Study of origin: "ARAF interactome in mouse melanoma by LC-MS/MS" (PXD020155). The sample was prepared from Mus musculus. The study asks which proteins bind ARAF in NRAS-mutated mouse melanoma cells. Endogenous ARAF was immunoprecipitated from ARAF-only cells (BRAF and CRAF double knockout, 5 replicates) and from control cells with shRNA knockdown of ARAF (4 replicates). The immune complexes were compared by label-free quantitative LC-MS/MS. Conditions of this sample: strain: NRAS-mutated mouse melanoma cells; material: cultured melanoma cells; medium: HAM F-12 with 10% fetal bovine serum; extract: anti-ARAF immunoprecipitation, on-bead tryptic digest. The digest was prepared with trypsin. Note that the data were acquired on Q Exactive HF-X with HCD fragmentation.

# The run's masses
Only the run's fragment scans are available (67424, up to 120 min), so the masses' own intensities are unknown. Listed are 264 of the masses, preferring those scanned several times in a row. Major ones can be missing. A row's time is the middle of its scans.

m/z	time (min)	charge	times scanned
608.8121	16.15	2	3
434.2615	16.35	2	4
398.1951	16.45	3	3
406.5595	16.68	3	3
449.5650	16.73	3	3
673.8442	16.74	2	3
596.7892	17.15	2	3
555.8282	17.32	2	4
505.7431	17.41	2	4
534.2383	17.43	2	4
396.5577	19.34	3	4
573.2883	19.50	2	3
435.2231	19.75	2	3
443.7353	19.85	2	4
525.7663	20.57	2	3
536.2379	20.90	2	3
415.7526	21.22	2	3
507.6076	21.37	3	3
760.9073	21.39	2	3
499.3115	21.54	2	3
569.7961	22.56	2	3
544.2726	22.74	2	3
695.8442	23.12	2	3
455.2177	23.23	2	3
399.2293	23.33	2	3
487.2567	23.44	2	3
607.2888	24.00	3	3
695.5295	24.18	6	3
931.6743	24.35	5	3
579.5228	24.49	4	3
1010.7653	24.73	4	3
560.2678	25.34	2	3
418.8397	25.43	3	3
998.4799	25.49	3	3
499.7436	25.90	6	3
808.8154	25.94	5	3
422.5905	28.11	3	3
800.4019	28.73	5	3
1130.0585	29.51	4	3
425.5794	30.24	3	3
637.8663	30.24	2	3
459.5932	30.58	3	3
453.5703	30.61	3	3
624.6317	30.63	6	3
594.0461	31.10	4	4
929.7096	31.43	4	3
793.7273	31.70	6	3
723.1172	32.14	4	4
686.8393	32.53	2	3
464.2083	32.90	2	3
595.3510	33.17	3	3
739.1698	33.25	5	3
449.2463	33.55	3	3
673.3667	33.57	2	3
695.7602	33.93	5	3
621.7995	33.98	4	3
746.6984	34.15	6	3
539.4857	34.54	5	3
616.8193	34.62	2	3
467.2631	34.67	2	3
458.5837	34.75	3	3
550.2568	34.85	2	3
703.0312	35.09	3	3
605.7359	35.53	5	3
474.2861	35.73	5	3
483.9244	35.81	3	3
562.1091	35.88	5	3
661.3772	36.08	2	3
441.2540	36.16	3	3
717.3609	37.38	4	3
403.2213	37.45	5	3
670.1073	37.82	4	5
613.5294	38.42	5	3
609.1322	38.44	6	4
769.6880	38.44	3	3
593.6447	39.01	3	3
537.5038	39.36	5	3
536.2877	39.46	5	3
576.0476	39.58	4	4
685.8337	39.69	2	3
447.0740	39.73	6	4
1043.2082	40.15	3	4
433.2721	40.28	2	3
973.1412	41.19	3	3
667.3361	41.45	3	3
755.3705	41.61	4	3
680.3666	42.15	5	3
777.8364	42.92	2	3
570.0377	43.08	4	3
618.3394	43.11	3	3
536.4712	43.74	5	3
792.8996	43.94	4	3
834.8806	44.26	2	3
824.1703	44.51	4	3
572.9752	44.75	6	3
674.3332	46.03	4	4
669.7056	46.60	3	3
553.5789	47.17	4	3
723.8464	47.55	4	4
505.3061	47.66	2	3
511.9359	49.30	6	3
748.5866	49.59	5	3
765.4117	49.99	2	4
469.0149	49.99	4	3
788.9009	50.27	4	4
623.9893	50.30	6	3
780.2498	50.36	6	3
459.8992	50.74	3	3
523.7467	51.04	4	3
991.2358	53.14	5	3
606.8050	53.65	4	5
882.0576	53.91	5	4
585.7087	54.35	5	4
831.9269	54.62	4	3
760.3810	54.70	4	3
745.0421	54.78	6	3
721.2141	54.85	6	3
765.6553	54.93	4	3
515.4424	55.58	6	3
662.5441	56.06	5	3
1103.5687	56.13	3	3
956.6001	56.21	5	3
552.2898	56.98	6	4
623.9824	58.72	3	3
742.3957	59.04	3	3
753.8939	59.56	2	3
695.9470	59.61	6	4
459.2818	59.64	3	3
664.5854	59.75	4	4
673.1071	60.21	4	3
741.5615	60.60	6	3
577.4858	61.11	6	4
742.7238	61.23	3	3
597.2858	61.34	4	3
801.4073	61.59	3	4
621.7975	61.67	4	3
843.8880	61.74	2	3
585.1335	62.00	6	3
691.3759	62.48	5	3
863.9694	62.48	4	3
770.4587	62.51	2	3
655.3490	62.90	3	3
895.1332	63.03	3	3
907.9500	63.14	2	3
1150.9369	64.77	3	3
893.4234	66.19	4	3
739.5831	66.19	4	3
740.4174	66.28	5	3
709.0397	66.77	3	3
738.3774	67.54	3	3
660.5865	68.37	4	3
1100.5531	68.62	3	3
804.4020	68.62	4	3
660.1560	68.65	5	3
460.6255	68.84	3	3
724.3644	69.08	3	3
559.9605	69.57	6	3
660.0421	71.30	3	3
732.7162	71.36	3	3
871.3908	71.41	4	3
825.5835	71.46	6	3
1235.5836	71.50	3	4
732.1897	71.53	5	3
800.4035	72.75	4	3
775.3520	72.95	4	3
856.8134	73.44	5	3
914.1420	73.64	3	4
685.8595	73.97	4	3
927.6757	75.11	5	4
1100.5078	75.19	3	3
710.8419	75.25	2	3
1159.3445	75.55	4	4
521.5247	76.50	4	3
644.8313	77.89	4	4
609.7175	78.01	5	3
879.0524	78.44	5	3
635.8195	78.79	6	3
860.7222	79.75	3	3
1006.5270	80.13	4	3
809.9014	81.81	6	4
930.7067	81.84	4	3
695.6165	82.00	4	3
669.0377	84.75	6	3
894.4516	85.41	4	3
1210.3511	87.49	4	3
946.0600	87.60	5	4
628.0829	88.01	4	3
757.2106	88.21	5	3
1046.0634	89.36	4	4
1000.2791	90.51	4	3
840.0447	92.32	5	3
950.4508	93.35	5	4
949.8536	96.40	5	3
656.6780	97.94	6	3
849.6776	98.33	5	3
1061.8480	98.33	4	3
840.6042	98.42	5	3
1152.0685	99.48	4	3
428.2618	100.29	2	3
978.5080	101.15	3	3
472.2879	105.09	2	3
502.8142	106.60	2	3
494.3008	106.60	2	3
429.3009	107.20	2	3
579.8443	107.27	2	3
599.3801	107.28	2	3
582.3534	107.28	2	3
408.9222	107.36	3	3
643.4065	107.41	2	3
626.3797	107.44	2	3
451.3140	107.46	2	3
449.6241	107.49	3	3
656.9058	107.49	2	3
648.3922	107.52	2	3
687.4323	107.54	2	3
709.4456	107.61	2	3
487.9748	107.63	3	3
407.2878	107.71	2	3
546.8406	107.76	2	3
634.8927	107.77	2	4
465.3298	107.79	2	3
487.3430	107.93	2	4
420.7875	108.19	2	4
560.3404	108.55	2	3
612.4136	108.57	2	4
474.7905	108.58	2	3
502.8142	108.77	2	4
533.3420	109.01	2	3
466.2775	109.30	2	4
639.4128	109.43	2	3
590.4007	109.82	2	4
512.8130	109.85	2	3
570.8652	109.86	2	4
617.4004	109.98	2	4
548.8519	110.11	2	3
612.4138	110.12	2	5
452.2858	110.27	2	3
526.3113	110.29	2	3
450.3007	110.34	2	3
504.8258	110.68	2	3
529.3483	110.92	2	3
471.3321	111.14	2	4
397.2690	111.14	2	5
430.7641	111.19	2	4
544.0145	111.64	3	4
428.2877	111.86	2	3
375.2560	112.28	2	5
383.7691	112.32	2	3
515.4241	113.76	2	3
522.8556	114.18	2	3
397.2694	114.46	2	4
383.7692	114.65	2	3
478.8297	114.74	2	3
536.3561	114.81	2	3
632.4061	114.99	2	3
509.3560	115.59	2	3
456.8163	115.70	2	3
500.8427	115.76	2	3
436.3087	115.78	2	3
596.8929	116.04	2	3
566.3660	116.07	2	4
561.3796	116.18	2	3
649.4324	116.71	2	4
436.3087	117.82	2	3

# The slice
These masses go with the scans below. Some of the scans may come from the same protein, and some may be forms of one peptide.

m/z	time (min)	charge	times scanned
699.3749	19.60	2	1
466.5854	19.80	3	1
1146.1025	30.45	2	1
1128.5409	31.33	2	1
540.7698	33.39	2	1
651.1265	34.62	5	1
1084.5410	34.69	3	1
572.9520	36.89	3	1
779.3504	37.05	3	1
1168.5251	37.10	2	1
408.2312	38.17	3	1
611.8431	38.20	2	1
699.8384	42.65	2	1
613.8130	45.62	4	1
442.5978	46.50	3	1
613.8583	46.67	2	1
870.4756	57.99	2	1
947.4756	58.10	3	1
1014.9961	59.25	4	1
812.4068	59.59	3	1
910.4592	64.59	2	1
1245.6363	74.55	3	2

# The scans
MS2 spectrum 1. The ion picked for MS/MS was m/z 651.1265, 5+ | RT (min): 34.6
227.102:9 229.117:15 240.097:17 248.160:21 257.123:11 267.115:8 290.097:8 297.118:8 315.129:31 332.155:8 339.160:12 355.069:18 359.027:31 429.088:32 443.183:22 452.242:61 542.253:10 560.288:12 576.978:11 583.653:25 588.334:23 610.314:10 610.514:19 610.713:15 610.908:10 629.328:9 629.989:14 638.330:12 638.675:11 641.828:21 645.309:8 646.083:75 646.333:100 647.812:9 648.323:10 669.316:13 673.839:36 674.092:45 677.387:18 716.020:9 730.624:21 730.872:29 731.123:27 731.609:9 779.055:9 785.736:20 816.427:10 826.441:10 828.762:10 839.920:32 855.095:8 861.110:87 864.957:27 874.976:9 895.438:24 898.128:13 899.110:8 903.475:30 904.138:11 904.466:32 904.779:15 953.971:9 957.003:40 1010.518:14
ID: DAQQVEPEGQEKPSPAVVRSTDPETAKETK [90%]
Identified fragments:
y24 3+	861.11
y8 2+	452.24
y18 2+	957.00
y25 3+ iso1	904.47
b3	315.13
y8	903.48
y16 2+	864.96
b4	443.18
y2	248.16
y22 3+	785.74
y6	677.39
internal PEGQEK	669.32
y10 2+	560.29
y18 3+	638.33
y16 3+	576.98
y25 3+	904.14
b5	542.25
y23 3+	828.76
y15 2+	816.43
b3-H2O	297.12

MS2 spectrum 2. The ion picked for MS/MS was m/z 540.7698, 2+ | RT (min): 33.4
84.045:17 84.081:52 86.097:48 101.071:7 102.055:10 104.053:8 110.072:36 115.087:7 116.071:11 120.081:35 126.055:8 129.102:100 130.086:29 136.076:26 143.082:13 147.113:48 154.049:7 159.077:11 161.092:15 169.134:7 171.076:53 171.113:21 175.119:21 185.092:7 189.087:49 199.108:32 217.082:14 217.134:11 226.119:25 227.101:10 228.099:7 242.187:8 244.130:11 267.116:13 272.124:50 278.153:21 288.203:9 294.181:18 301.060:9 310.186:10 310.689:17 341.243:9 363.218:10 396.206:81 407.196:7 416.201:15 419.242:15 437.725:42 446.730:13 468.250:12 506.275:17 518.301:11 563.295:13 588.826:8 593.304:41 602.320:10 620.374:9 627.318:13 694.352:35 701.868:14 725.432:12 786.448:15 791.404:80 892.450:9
ID: STTPTSSPFR [99%]
Identified fragments:
y7 2+	396.21
y7	791.40
b2-H2O	171.08
b3-H2O	272.12
b2	189.09
y8-H2O 2+	437.73
y5	593.30
F immonium	120.08
y6	694.35
y1	175.12
y4	506.28
a2	161.09
y3	419.24
y8 2+	446.73
y8	892.45

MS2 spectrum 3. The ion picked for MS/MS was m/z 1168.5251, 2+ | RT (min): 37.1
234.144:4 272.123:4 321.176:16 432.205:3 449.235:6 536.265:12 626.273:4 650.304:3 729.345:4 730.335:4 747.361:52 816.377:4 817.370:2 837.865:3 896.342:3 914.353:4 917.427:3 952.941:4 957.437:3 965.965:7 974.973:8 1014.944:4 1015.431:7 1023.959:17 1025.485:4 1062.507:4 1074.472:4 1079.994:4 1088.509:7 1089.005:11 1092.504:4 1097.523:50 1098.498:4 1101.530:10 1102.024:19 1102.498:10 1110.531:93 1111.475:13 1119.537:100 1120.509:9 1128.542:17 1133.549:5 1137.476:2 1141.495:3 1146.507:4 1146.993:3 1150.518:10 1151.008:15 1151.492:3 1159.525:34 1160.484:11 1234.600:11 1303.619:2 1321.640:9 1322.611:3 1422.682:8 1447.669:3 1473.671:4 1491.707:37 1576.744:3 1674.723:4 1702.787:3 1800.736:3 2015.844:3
Relative to scan 2, this peptide measures about 1255.51 Da heavier. Moved by the same mass, divided by the ion's charge: scan 2's y3 to 1674.72 (y15 here), y7 2+ to 1023.96 (y19 2+ here), y8 2+ to 1074.47 (y20 2+ here).
ID: STTPTSSPFRATSTS[Phospho]PNSQSSK [99%]
Identified fragments:
parent-H3PO4 2+	1119.54
y7	747.36
b15-H3PO4	1491.71
parent-H2O 2+	1159.53
y19 2+	1023.96
y3	321.18
y5	536.27
b12	1234.60
b13	1321.64
y19-H3PO4 2+	974.97
b14	1422.68
y19-NH3 2+	1015.43
y4	449.24
b11	1133.55
b10	1062.51
y15	1674.72
b3-H2O	272.12
y2	234.14
y8	914.35
y20 2+	1074.47
y19-H2O 2+	1014.94
y7-H2O	729.35
y8-H3PO4	816.38
y7-NH3	730.34
y20-H3PO4 2+	1025.49
y8-H2O	896.34
y15-H3PO4	1576.74
y4-NH3	432.21
y9-H3PO4	917.43
b17-H3PO4	1702.79
y15 2+	837.87
y6	650.30
b19	2015.84
b13-H2O	1303.62

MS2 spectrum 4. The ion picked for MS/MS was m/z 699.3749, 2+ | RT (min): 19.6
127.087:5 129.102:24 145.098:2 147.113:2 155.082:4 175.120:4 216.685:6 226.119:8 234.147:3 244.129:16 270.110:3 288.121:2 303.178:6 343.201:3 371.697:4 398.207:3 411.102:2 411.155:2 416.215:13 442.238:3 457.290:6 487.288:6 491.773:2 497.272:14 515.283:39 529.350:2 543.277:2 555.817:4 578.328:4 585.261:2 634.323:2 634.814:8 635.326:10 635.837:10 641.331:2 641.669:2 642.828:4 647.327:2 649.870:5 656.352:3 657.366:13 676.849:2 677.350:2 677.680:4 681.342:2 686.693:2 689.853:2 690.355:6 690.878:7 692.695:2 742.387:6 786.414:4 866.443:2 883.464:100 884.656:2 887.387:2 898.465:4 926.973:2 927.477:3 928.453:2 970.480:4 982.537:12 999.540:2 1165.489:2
ID: ATDKVPEPKEQR [99%]
Identified fragments:
y7	883.46
b5	515.28
internal DK	244.13
b5-H2O	497.27
b4	416.22
y5	657.37
y8	982.54
y2	303.18
a5	487.29
b2-H2O	155.08
y9 2+	555.82
y6	786.41
y1	175.12
b4-H2O	398.21
y7 2+	442.24
internal DKV	343.20
b3-H2O	270.11
y7-NH3	866.44
y8 2+	491.77
a2	145.10
b3	288.12

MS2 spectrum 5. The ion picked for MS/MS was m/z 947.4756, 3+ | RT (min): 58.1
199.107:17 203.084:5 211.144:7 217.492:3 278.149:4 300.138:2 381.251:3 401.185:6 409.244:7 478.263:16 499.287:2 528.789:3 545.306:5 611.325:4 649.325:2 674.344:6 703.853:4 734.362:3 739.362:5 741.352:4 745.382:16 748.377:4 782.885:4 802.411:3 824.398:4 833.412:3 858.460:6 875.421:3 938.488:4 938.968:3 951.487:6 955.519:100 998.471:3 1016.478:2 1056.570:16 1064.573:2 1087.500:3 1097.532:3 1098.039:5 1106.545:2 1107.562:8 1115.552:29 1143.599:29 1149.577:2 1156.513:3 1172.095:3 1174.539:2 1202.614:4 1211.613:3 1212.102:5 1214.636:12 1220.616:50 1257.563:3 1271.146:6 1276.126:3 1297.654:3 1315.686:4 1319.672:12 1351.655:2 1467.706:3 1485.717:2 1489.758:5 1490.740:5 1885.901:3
ID: MAPTPIPTRSPSDSSTASTPIAEQIER [99%]
Identified fragments:
y8	955.52
y23 2+	1220.62
y10	1143.60
y21 2+	1115.55
internal PT	199.11
y9	1056.57
y8 2+	478.26
y6	745.38
y11	1214.64
y25 2+	1319.67
internal PI	211.14
internal PTPI	409.24
y7	858.46
b4	401.19
y24 2+	1271.15
y5	674.34
y23-NH3 2+	1212.10
b2	203.08
y14	1489.76
y4	545.31
y12	1315.69
y8-NH3	938.49
b6	611.33
y9 2+	528.79
y23-H2O 2+	1211.61
b19	1885.90
y22 2+	1172.10
y21-H2O 2+	1106.55
b13	1351.66
b3	300.14

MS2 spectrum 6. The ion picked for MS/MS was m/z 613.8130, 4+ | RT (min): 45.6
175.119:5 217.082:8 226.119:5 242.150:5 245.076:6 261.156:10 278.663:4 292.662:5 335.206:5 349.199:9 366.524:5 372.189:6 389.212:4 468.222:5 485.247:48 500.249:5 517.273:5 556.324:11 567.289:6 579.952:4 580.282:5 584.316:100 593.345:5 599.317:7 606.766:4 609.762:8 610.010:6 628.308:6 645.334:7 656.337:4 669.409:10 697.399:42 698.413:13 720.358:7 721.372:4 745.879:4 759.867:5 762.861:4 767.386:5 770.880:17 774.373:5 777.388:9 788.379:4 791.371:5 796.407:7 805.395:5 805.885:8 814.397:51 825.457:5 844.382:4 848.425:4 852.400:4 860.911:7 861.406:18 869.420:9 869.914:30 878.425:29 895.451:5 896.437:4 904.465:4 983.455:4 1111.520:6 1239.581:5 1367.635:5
ID: QRAEVLQSTQRFFSEQQQNK [99%]
Identified fragments:
b5	584.32
y13 2+	814.40
b4	485.25
b6	697.40
y14-NH3 2+	869.91
y14 2+	878.43
y7	861.41
y12 2+	770.88
a5	556.32
y2	261.16
a6	669.41
b6 2+	349.20
y14-H2O 2+	869.42
y13-NH3 2+	805.89
internal SE	217.08
y11 2+	720.36
y5	645.33
b5-NH3	567.29
y5-NH3	628.31
y3-NH3	372.19
internal LQ	242.15
y6	774.37
b7	825.46
y4-NH3	500.25
y13-H2O 2+	805.40
b5 2+	292.66
b4-NH3	468.22
y4	517.27
b15 2+	904.47
y7-NH3	844.38
y3	389.21

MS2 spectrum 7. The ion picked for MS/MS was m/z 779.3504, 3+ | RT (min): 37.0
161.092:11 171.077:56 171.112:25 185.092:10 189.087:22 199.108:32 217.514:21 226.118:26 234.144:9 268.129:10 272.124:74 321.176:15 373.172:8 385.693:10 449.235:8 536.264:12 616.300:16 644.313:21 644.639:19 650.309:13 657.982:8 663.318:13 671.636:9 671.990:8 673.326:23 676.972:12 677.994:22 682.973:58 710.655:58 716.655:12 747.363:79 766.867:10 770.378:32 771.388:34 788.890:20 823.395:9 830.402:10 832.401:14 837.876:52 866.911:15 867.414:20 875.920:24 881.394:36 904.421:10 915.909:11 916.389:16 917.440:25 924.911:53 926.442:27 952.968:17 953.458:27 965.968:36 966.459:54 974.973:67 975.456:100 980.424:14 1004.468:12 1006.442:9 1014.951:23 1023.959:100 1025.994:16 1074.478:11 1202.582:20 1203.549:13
Same neutral mass as scan 3, in a different charge state and at about the same time. Shared peaks include scan 3's y3, y4, y5, y6, y7, y15 2+, y19 2+ and y20 2+.
ID: STTPTSSPFRATSTS[Phospho]PNSQSSK [80%]; STTPTSSPFRATST[Phospho]SPNSQSSK [10%]; STTPTSSPFRATS[Phospho]TSPNSQSSK [5%]
Identified fragments (best match):
y19 2+	1023.96
y7	747.36
b3-H2O	272.12
y19-H3PO4 2+	974.97
y19 3+	682.97
b2-H2O	171.08
y17 2+	924.91
y15 2+	837.88
y16 2+	881.39
internal TP	199.11
y18-H3PO4 2+	926.44
internal TP-CO	171.11
y17-H3PO4 2+	875.92
y19-H2O 2+	1014.95
b2	189.09
y15-H3PO4 2+	788.89
y17-NH3 2+	916.39
y3	321.18
y16-H3PO4 2+	832.40
y6	650.31
y10-H3PO4	1004.47
y5	536.26
y20 3+	716.66
y3 2+	161.09
y20 2+	1074.48
y17-H2O 2+	915.91
internal SP	185.09
y2	234.14
internal PTSS	373.17
y4	449.24

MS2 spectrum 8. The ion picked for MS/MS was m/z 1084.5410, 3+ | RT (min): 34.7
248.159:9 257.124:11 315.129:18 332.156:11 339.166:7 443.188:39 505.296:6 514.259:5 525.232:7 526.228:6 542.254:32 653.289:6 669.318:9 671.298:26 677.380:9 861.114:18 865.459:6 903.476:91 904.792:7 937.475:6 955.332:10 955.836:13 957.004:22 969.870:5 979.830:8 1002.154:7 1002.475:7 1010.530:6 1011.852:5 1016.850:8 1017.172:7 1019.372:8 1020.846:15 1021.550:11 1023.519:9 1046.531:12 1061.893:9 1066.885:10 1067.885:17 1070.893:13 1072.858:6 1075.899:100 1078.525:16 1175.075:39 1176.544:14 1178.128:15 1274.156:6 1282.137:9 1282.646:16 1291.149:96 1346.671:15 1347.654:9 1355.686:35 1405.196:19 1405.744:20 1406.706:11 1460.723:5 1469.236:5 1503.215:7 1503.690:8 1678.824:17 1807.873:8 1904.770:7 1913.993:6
Same neutral mass as scan 1, in a different charge state and at about the same time. Shared peaks include scan 1's b3, b4, b5, y2, y6, y8 and y18 2+.
ID: DAQQVEPEGQEKPSPAVVRSTDPETAKETK [90%]
Identified fragments:
y24 2+	1291.15
y8	903.48
b4	443.19
b22 2+	1175.08
y25 2+	1355.69
b5	542.25
b6	671.30
y18 2+	957.00
y26 2+	1405.20
b3	315.13
y24-NH3 2+	1282.65
parent-H2O 3+	1078.53
y25-H2O 2+	1346.67
internal QQ	257.12
internal PEGQEK	669.32
y2	248.16
y24-H2O 2+	1282.14
y6	677.38
b19 2+	1023.52
y27 3+	979.83
b5-NH3	525.23
y4	505.30
b6-H2O	653.29
y27 2+	1469.24
y27-NH3 2+	1460.72
a5	514.26

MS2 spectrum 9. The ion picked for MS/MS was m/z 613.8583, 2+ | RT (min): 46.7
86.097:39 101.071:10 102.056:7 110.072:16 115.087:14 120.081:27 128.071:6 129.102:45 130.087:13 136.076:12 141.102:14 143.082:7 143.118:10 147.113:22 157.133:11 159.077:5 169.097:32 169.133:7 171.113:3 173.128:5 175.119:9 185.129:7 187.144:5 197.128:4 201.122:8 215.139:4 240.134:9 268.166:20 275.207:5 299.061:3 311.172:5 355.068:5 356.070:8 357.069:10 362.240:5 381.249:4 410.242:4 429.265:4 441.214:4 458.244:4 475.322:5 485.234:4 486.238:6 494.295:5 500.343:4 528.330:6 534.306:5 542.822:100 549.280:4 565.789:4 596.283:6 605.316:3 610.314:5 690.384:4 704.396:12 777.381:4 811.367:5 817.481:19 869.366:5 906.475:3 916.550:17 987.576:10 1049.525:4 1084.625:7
ID: AAPAVLNDISKK [99%]
Identified fragments:
y10 2+	542.82
y1-H2O	129.10
L/I immonium	86.10
internal AP	169.10
y1	147.11
internal PAV	268.17
y7	817.48
y8	916.55
a2	115.09
internal AP-CO	141.10
y1-NH3	130.09
y6	704.40
y9	987.58
internal AV-CO	143.12
b3	240.13
internal IS	201.12
b2	143.08
y10	1084.63
y3	362.24
y2	275.21
b4	311.17
internal IS-CO	173.13
y9 2+	494.30
y10-NH3 2+	534.31
y4	475.32
internal PAVL	381.25
b5	410.24
internal AV	171.11

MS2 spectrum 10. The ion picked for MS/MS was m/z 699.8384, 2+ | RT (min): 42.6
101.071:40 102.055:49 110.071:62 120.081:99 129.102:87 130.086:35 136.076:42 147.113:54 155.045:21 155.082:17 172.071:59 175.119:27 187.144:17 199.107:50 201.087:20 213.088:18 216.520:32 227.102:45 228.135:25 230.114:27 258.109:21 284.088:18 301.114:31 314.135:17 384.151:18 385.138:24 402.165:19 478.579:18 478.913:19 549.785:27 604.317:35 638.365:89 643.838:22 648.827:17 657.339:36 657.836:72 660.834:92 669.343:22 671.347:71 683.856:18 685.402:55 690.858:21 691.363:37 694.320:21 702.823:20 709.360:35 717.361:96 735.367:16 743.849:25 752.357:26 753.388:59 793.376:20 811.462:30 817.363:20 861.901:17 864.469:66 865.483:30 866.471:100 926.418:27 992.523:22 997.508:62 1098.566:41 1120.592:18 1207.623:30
ID: GNETMLDFRTSK [99%]
Identified fragments:
y7	866.47
F immonium	120.08
y5	638.37
y1-H2O	129.10
y8	997.51
b2	172.07
y6	753.39
y1	147.11
E immonium	102.06
y9	1098.57
y1-NH3	130.09
b3	301.11
y9 2+	549.79
b4-NH3	385.14
b2-NH3	155.05
b4	402.17
b3-NH3	284.09
b4-H2O	384.15

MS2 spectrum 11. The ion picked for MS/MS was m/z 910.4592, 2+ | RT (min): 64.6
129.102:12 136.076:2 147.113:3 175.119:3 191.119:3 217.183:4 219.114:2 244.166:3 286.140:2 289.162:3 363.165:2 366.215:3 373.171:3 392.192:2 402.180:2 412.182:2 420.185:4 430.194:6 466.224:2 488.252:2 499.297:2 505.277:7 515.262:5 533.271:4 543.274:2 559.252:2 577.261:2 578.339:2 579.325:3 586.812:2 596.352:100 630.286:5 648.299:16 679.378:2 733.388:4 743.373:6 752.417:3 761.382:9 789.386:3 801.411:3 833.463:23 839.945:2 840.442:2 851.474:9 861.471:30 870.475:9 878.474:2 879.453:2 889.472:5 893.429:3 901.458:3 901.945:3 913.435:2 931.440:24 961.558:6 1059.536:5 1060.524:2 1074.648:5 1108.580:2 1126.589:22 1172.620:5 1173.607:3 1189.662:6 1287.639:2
ID: AFGSGIDIKPGT[Phospho]PPIGGR [99%]
Identified fragments:
y6	596.35
parent-H3PO4 2+	861.47
y9	931.44
y9-H3PO4	833.46
b12-H3PO4	1126.59
b7	648.30
b8	761.38
a6	505.28
y12-H3PO4	1189.66
y10-H3PO4	961.56
b8-H2O	743.37
y11	1172.62
b7-H2O	630.29
b6-H2O	515.26
y10	1059.54
y11-H3PO4	1074.65
b9	889.47
b6	533.27
a8	733.39
b5	420.19
y16 2+	801.41
y3	289.16
parent-NH3 2+	901.95
parent-H2O 2+	901.46
internal SGID	373.17
y16-H3PO4 2+	752.42
a2	191.12
y1	175.12
y6-NH3	579.33
internal GID	286.14
y9 2+	466.22
y5	499.30
y11 2+	586.81
b4	363.17
a5	392.19
b2	219.11
y12	1287.64
b5-H2O	402.18
y9-H2O	913.44

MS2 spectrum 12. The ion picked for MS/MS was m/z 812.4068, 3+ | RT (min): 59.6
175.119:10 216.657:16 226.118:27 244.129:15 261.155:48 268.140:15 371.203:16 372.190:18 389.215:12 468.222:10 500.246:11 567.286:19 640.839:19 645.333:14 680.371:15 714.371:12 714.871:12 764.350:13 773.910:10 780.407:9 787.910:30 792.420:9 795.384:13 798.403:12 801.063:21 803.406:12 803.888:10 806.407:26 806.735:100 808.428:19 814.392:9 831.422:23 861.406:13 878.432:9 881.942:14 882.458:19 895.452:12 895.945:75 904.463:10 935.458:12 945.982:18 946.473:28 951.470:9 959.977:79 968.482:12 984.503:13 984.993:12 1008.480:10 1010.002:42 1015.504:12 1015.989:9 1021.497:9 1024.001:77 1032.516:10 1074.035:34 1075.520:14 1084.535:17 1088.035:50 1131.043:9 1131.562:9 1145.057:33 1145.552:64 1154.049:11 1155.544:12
Relative to scan 6, this peptide measures about 17.02 Da lighter. Shared peaks include scan 6's y2, y3, y5, y7, y13 2+ and y14 2+. Shifted by that mass, divided by the ion's charge: that scan's b4 to 468.22, b5 to 567.29, b6 to 680.37, b7 to 808.43, b15 2+ to 895.95.
ID: [Gln->pyro-Glu]-QRAEVLQSTQRFFSEQQQNK [99%]
Identified fragments:
parent-NH3 3+	806.74
b16 2+	959.98
b17 2+	1024.00
b15 2+	895.95
b19 2+ iso1	1145.55
b18 2+	1088.04
y2	261.16
b19 2+	1145.06
b13 2+	787.91
parent-H2O 3+	806.41
b14 2+	831.42
b7	808.43
b5	567.29
b11 2+	640.84
y3-NH3	372.19
y18 2+	1084.54
y3-H2O	371.20
b6	680.37
b2	268.14
y2-NH3	244.13
y18-H2O 2+	1075.52
y5	645.33
y16 2+	984.50
y7	861.41
b8	895.45
y9	1155.54
y3	389.22
b12 2+	714.37
b12 2+ iso1	714.87
b17-NH3 2+	1015.50
y4-NH3	500.25
b4	468.22
y8	1008.48
b16-NH3 2+	951.47
y13 2+	814.39
y14 2+	878.43

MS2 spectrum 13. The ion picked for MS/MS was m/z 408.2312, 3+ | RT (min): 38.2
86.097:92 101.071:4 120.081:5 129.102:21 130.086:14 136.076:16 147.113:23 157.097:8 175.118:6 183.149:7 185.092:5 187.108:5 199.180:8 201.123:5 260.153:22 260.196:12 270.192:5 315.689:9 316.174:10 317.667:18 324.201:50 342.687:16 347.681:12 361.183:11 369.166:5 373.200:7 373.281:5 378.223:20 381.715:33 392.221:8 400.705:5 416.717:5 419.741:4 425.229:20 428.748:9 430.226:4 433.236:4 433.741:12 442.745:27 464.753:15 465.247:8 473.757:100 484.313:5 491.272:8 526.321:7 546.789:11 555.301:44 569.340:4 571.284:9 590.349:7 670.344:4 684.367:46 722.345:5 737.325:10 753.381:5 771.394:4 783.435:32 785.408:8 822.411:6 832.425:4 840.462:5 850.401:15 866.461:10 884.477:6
ID: ISRDSYQLLK [99%]
Identified fragments:
L/I immonium	86.10
y9 2+	555.30
y1	147.11
y1-H2O	129.10
Y immonium	136.08
b7	850.40
y1-NH3	130.09
y2	260.20
y9-NH3 2+	546.79
y7	866.46
a7	822.41
y3	373.28
y4-NH3	484.31
b2	201.12
b6	722.35
Q immonium	101.07

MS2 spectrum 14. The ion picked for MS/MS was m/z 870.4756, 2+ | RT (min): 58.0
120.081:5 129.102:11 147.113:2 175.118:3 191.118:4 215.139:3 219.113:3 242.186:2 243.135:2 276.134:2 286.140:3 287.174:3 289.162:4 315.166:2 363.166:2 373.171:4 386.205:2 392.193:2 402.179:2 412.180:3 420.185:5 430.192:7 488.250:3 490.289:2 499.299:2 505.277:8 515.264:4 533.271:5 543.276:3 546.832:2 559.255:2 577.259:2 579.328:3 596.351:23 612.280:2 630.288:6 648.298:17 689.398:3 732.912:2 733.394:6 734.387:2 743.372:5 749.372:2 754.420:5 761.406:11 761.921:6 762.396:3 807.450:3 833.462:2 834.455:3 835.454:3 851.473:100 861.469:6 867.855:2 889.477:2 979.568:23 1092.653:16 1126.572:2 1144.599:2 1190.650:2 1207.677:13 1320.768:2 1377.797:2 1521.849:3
Compared with scan 11, this peptide measures about 79.97 Da lighter. The peaks in common include scan 11's b5, b6, b7, b9, y1, y3, y5 and y6. Moved by the same mass, divided by the ion's charge: scan 11's y9 to 851.47, y10 to 979.57, y11 to 1092.65, y11 2+ to 546.83, y12 to 1207.68.
ID: AFGSGIDIKPGTPPIGGR [99%]
Identified fragments:
y9	851.47
y6	596.35
y10	979.57
b7	648.30
y11	1092.65
y12	1207.68
a6	505.28
parent-H2O 2+	861.47
b7-H2O	630.29
b8-H2O	743.37
y8	754.42
F immonium	120.08
b6	533.27
b5	420.19
b6-H2O	515.26
internal SGID	373.17
y3	289.16
a2	191.12
b2	219.11
internal GID	286.14
y14 2+	689.40
y1	175.12
y16	1521.85
y6-NH3	579.33
y10 2+	490.29
b5-H2O	402.18
b12	1144.60
b3	276.13
b9	889.48
b4	363.17
internal IK	242.19
y5	499.30
y9-H2O	833.46
a5	392.19
y15 2+	732.91
y13	1320.77
y11 2+	546.83
internal GSGI	315.17
y12-NH3	1190.65

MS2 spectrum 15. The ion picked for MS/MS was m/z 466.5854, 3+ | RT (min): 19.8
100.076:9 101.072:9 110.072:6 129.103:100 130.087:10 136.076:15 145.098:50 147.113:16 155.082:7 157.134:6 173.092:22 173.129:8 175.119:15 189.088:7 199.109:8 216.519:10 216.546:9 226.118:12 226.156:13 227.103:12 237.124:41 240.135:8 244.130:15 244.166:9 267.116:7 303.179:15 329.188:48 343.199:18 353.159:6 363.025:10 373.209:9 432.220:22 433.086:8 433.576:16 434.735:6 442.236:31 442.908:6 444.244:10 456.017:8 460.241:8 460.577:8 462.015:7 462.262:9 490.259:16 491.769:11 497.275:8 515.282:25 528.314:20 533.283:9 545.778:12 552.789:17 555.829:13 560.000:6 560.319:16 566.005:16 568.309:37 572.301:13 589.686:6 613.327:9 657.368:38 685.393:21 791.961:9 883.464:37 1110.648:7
Same neutral mass as scan 4, at another charge and at about the same time. Recurring here: that scan's b5, y1, y2, y5, y7, y7 2+ and y8 2+.
ID: ATDKVPEPKEQR [99%]
Identified fragments:
a2	145.10
y5 2+	329.19
y5	657.37
y7	883.46
y7 2+	442.24
b5	515.28
b2	173.09
y3	432.22
internal DKV	343.20
y4	560.32
y1	175.12
y2	303.18
y8 2+	491.77
internal TDKV	444.24
y10 2+	613.33
Q immonium	101.07
parent-H2O 3+	460.58
b5-H2O	497.28
b2-H2O	155.08
y11 3+	442.91

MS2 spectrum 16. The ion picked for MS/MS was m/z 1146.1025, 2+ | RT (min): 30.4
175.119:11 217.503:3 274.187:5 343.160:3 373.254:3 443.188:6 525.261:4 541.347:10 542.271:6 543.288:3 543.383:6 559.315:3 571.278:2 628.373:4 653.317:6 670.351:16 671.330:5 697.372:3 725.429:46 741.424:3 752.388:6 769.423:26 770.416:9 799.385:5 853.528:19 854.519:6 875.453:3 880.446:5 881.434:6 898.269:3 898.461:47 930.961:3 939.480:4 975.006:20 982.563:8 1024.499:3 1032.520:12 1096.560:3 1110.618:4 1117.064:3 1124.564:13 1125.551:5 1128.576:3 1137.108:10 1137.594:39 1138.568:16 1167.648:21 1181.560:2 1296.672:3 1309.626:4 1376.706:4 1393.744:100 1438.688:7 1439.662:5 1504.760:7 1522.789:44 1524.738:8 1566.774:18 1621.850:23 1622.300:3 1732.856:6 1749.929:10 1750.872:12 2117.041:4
ID: VKDAQQVEPEGQEKPSPAVVR [99%]
Identified fragments:
y13	1393.74
b8	898.46
y7	725.43
y14	1522.79
parent-NH3 2+	1137.59
b7	769.42
y15	1621.85
y11	1167.65
y18 2+	975.01
y8	853.53
b14	1566.77
b6	670.35
b10	1124.56
y19 2+	1032.52
b16	1750.87
y1	175.12
parent-H2O 2+	1137.11
y16	1749.93
y5	541.35
y9	982.56
b13	1438.69
y14-H2O	1504.76
b16-H2O	1732.86
b8-NH3	881.43
b7-NH3	752.39
b6-NH3	653.32
internal DAQQ	443.19
y2	274.19
b8-H2O	880.45
y17 2+	939.48
y13-NH3	1376.71
b12	1309.63
y10	1110.62
b5-NH3	525.26
y6	628.37
y20 2+	1096.56
y17-NH3 2+	930.96
y13 2+	697.37
a7	741.42
y3	373.25
y16 2+	875.45
y12	1296.67
b11	1181.56

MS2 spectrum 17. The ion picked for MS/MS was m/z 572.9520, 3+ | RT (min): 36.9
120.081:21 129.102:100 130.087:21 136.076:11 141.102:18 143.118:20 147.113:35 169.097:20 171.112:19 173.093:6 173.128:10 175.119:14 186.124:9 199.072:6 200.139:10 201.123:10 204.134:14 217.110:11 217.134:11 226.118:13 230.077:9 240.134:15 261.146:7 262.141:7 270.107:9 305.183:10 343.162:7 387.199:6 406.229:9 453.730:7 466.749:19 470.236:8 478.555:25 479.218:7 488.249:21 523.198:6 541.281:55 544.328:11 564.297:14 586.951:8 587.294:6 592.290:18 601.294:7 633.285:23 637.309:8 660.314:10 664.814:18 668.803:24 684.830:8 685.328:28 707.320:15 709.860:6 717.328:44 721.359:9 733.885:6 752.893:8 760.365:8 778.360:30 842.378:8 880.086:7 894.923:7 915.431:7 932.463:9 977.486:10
ID: GLIPAGTQHSMM[Oxidation]ATTGK [50%]; GLIPAGTQHSM[Oxidation]MATTGK [50%]
Identified fragments (best match):
y1-H2O	129.10
y14 2+	717.33
y1	147.11
y14-CH4SO 2+	685.33
y14 3+	478.56
y13 2+	668.80
y12 2+	633.29
y1-NH3	130.09
a2	143.12
b2	171.11
y2	204.13
internal PAG	226.12
y3	305.18
y2-H2O	186.12
y4	406.23
y8	842.38
y9-CH4SO	915.43

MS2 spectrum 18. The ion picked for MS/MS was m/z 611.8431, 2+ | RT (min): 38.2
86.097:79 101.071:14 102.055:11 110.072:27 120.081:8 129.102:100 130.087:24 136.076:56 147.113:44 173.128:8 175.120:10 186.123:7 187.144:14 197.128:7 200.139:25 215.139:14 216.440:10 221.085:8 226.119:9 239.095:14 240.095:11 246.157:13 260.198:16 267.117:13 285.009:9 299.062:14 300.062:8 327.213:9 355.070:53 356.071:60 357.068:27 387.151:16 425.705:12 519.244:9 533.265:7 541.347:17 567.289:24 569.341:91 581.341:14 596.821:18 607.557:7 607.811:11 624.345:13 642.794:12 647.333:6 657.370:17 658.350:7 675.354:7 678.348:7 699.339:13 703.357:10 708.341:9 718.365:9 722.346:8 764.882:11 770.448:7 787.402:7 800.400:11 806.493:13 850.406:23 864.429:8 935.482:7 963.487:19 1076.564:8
Same neutral mass as scan 13, at another charge and at about the same time. The peaks in common include that scan's b6, b7, y1 and y2.
ID: ISRDSYQLLK [90%]
Identified fragments:
y1-H2O	129.10
L/I immonium	86.10
Y immonium	136.08
y1	147.11
y1-NH3	130.09
b7	850.41
b8	963.49
y2	260.20
Q immonium	101.07
b7 2+	425.71
b6	722.35
b9	1076.56
a2	173.13

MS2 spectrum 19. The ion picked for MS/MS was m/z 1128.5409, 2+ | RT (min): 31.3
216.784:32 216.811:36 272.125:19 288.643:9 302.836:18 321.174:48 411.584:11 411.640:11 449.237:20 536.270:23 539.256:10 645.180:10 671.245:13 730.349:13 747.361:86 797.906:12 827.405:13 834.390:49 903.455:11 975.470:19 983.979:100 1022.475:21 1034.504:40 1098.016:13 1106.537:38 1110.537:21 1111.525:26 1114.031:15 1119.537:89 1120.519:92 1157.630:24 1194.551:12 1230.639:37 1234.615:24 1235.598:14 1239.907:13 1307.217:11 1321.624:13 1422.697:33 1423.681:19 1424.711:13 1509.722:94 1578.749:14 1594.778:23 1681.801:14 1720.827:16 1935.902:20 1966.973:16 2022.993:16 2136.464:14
Relative to scan 3, this peptide measures about 79.97 Da lighter. Shared peaks include that scan's b12, b13, b14, y3, y4, y5 and y7. Moved by the same mass, divided by the ion's charge: scan 3's b19 to 1935.90, y8 to 834.39, y15 to 1594.78, y19 2+ to 983.98, y20 2+ to 1034.50.
ID: STTPTSSPFRATSTSPNSQSSK [99%]
Identified fragments:
y19 2+	983.98
b15	1509.72
parent-H2O 2+	1119.54
y7	747.36
y8	834.39
y3	321.17
y20 2+	1034.50
b14	1422.70
b12	1234.62
y15	1594.78
y5	536.27
y10	1022.48
y4	449.24
b19	1935.90
y19-NH3 2+	975.47
b3-H2O	272.13
b17	1720.83
y19	1966.97
y16	1681.80
y7-NH3	730.35
b13	1321.62
y12	1194.55
y15 2+	797.91

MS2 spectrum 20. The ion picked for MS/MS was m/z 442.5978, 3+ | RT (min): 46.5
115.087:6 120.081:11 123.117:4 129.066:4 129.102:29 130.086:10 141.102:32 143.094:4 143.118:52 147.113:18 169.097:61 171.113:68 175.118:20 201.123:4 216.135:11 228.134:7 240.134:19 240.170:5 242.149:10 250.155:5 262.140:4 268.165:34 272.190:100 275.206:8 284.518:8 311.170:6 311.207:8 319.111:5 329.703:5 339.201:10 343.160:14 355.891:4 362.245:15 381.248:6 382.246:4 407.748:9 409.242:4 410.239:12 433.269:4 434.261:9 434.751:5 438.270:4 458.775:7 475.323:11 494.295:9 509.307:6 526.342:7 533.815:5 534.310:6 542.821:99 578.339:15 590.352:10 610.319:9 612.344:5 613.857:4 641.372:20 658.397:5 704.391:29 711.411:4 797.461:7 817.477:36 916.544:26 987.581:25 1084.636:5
Relative to scan 9, this peptide measures about 99.07 Da heavier. Shared peaks include that scan's y4, y6, y7, y8, y9, y9 2+, y10 and y10 2+. Shifted by that mass: that scan's b2 to 242.15 (b3 here), b3 to 339.20 (b4 here), b4 to 410.24 (b5 here), b5 to 509.31 (b6 here).
ID: VAAPAVLNDISKK [99%]
Identified fragments:
y10 2+	542.82
b2	171.11
internal AP	169.10
a2	143.12
y7	817.48
internal PAV	268.17
internal AP-CO	141.10
y6	704.39
y1-H2O	129.10
y8	916.54
y9	987.58
internal AAP	240.13
y1	147.11
y11 2+	578.34
internal LND	343.16
b5	410.24
y4	475.32
internal SK	216.14
y5	590.35
y1-NH3	130.09
b3	242.15
b4	339.20
y9 2+	494.30
internal PAVLND	610.32
y2	275.21
a4	311.21
y8 2+	458.78
internal LN	228.13
y10-NH3 2+	534.31
internal PAVL	381.25
b6	509.31
internal AAPA	311.17
y10	1084.64
y10-H2O 2+	533.82
y12 2+	613.86
a5	382.25
internal IS	201.12
y7 2+	409.24

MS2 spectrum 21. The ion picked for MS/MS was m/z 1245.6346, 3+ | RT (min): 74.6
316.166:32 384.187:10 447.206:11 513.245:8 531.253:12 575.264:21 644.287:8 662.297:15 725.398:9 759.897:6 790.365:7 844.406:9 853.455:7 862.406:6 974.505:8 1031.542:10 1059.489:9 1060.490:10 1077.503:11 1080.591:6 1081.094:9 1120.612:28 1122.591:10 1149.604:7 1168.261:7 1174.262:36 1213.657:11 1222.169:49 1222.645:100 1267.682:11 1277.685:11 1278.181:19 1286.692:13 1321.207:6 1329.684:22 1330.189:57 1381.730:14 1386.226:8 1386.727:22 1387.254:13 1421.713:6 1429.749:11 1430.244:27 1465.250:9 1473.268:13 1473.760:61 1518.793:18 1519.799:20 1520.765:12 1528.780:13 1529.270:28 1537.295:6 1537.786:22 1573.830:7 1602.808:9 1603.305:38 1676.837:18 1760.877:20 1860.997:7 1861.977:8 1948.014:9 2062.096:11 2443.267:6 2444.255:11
ID: SQPAFMQSSLSQPSVVLSGTAIHNFPAVQHQELAK [99%]
Identified fragments:
y25 2+ iso1	1330.19
y23 2+	1222.17
internal PAF	316.17
y29-NH3 2+ iso1	1529.27
y10	1120.61
y27 2+ iso1	1430.24
y25 2+	1329.68
y26 2+ iso1	1386.73
internal PAFMQ	575.26
y13 iso1	1519.80
y24-NH3 2+ iso1	1278.18
y13	1518.79
b6	662.30
y12	1381.73
y28 2+	1473.27
y29-NH3 2+	1528.78
b5	531.25
internal PAFM	447.21
b10	1077.50
y23-NH3 2+	1213.66
y24-NH3 2+	1277.69
y11	1267.68
y27 2+	1429.75
y23 iso1	2444.26
b10-NH3	1060.49
b4	384.19
y20 2+ iso1	1081.09
y6	725.40
b10-H2O	1059.49
y18	1948.01
y30 2+	1602.81
y26 2+	1386.23
y18 2+	974.51
b6-H2O	644.29
b5-H2O	513.25
y7	853.46
b7	790.37
y17	1861.00
y25-NH3 2+	1321.21
y20 2+	1080.59
y23	2443.27
y13 2+	759.90
y29 2+	1537.30

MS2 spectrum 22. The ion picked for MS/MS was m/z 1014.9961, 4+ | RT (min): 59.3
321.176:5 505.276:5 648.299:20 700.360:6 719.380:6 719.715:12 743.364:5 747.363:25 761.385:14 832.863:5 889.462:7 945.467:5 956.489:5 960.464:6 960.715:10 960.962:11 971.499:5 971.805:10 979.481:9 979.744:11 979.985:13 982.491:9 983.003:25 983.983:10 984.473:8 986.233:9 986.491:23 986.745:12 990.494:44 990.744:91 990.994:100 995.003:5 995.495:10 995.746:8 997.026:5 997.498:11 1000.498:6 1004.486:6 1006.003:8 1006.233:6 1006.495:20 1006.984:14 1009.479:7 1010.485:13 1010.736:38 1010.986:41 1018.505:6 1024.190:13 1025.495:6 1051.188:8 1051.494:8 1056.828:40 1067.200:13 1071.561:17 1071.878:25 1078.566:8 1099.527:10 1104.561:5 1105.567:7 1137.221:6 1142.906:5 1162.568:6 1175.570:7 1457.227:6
ID: AFGSGIDIKPGT[Phospho]PPIGGRSTTPTSSPFRATSTSPNSQSSK [35%]; AFGSGIDIKPGTPPIGGRSTTPTSSPFRATSTS[Phospho]PNSQSSK [10%]; AFGSGIDIKPGTPPIGGRSTT[Phospho]PTSSPFRATSTSPNSQSSK [5%]
Identified fragments (best match):
parent-H3PO4 4+ iso2	990.99
parent-H3PO4 4+ iso1	990.74
parent-H3PO4 4+	990.49
parent-NH3 4+ iso1	1010.99
y31 3+	1056.83
parent-NH3 4+	1010.74
y7	747.36
b20-H2O 2+	986.49
b7	648.30
b8	761.39
parent-H2O 4+	1010.49
y38 4+ iso2	960.96
b20 2+	995.50
y38 4+ iso1	960.72
y19 2+	983.98
y32 3+	1099.53
b9	889.46
y34 3+	1175.57
y38 4+	960.46
y20-H2O 2+	1025.50
y33 3+	1137.22
y3	321.18
b8-H2O	743.36
b21-H3PO4 2+	997.03

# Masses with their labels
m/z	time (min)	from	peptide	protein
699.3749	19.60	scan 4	ATDKVPEPKEQR	Prrc2c
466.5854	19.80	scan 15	ATDKVPEPKEQR	Prrc2c
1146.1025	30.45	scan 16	VKDAQQVEPEGQEKPSPAVVR	Prrc2c
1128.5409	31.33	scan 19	STTPTSSPFRATSTSPNSQSSK	Prrc2c
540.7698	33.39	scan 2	STTPTSSPFR	Prrc2c
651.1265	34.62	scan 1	DAQQVEPEGQEKPSPAVVRSTDPETAKETK	Prrc2c
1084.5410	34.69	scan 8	DAQQVEPEGQEKPSPAVVRSTDPETAKETK	Prrc2c
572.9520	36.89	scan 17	GLIPAGTQHSMM[Oxidation]ATTGK (site uncertain)	Prrc2c
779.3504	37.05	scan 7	STTPTSSPFRATSTS[Phospho]PNSQSSK (site uncertain)	Prrc2c
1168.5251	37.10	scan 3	STTPTSSPFRATSTS[Phospho]PNSQSSK	Prrc2c
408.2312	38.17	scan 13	ISRDSYQLLK	a variant or close relative of Taf5
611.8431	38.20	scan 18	ISRDSYQLLK	a variant or close relative of Taf5
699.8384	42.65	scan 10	GNETMLDFRTSK	Taf5
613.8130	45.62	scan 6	QRAEVLQSTQRFFSEQQQNK	Prrc2c
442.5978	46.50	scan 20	VAAPAVLNDISKK	Prrc2c
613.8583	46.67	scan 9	AAPAVLNDISKK	Prrc2c
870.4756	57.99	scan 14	AFGSGIDIKPGTPPIGGR	Prrc2c
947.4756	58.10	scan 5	MAPTPIPTRSPSDSSTASTPIAEQIER	Dbn1
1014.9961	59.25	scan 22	AFGSGIDIKPGT[Phospho]PPIGGRSTTPTSSPFRATSTSPNSQSSK (only a guess)	Prrc2c, if the peptide is right
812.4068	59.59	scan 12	[Gln->pyro-Glu]-QRAEVLQSTQRFFSEQQQNK	Prrc2c
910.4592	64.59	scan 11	AFGSGIDIKPGT[Phospho]PPIGGR	Prrc2c
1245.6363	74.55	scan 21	SQPAFMQSSLSQPSVVLSGTAIHNFPAVQHQELAK	Prrc2c

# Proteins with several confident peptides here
- Scans 1, 2, 3, 4, 6, 7, 8, 9, 11, 12, 14, 15, 16, 17, 19, 20 and 21: 11 peptides of Protein PRRC2C (Prrc2c, Q3TLH4). These scans cover residues 1948-1960, 2028-2039, 2080-2111, 2421-2455, 2590-2606, 2614-2653 and 2765-2784 of its 2846 residues. Scan 22 may belong here too.
- Scans 10, 13 and 18: 2 peptides of Transcription initiation factor TFIID subunit 5 (Taf5, Q8C092) or of its close relatives.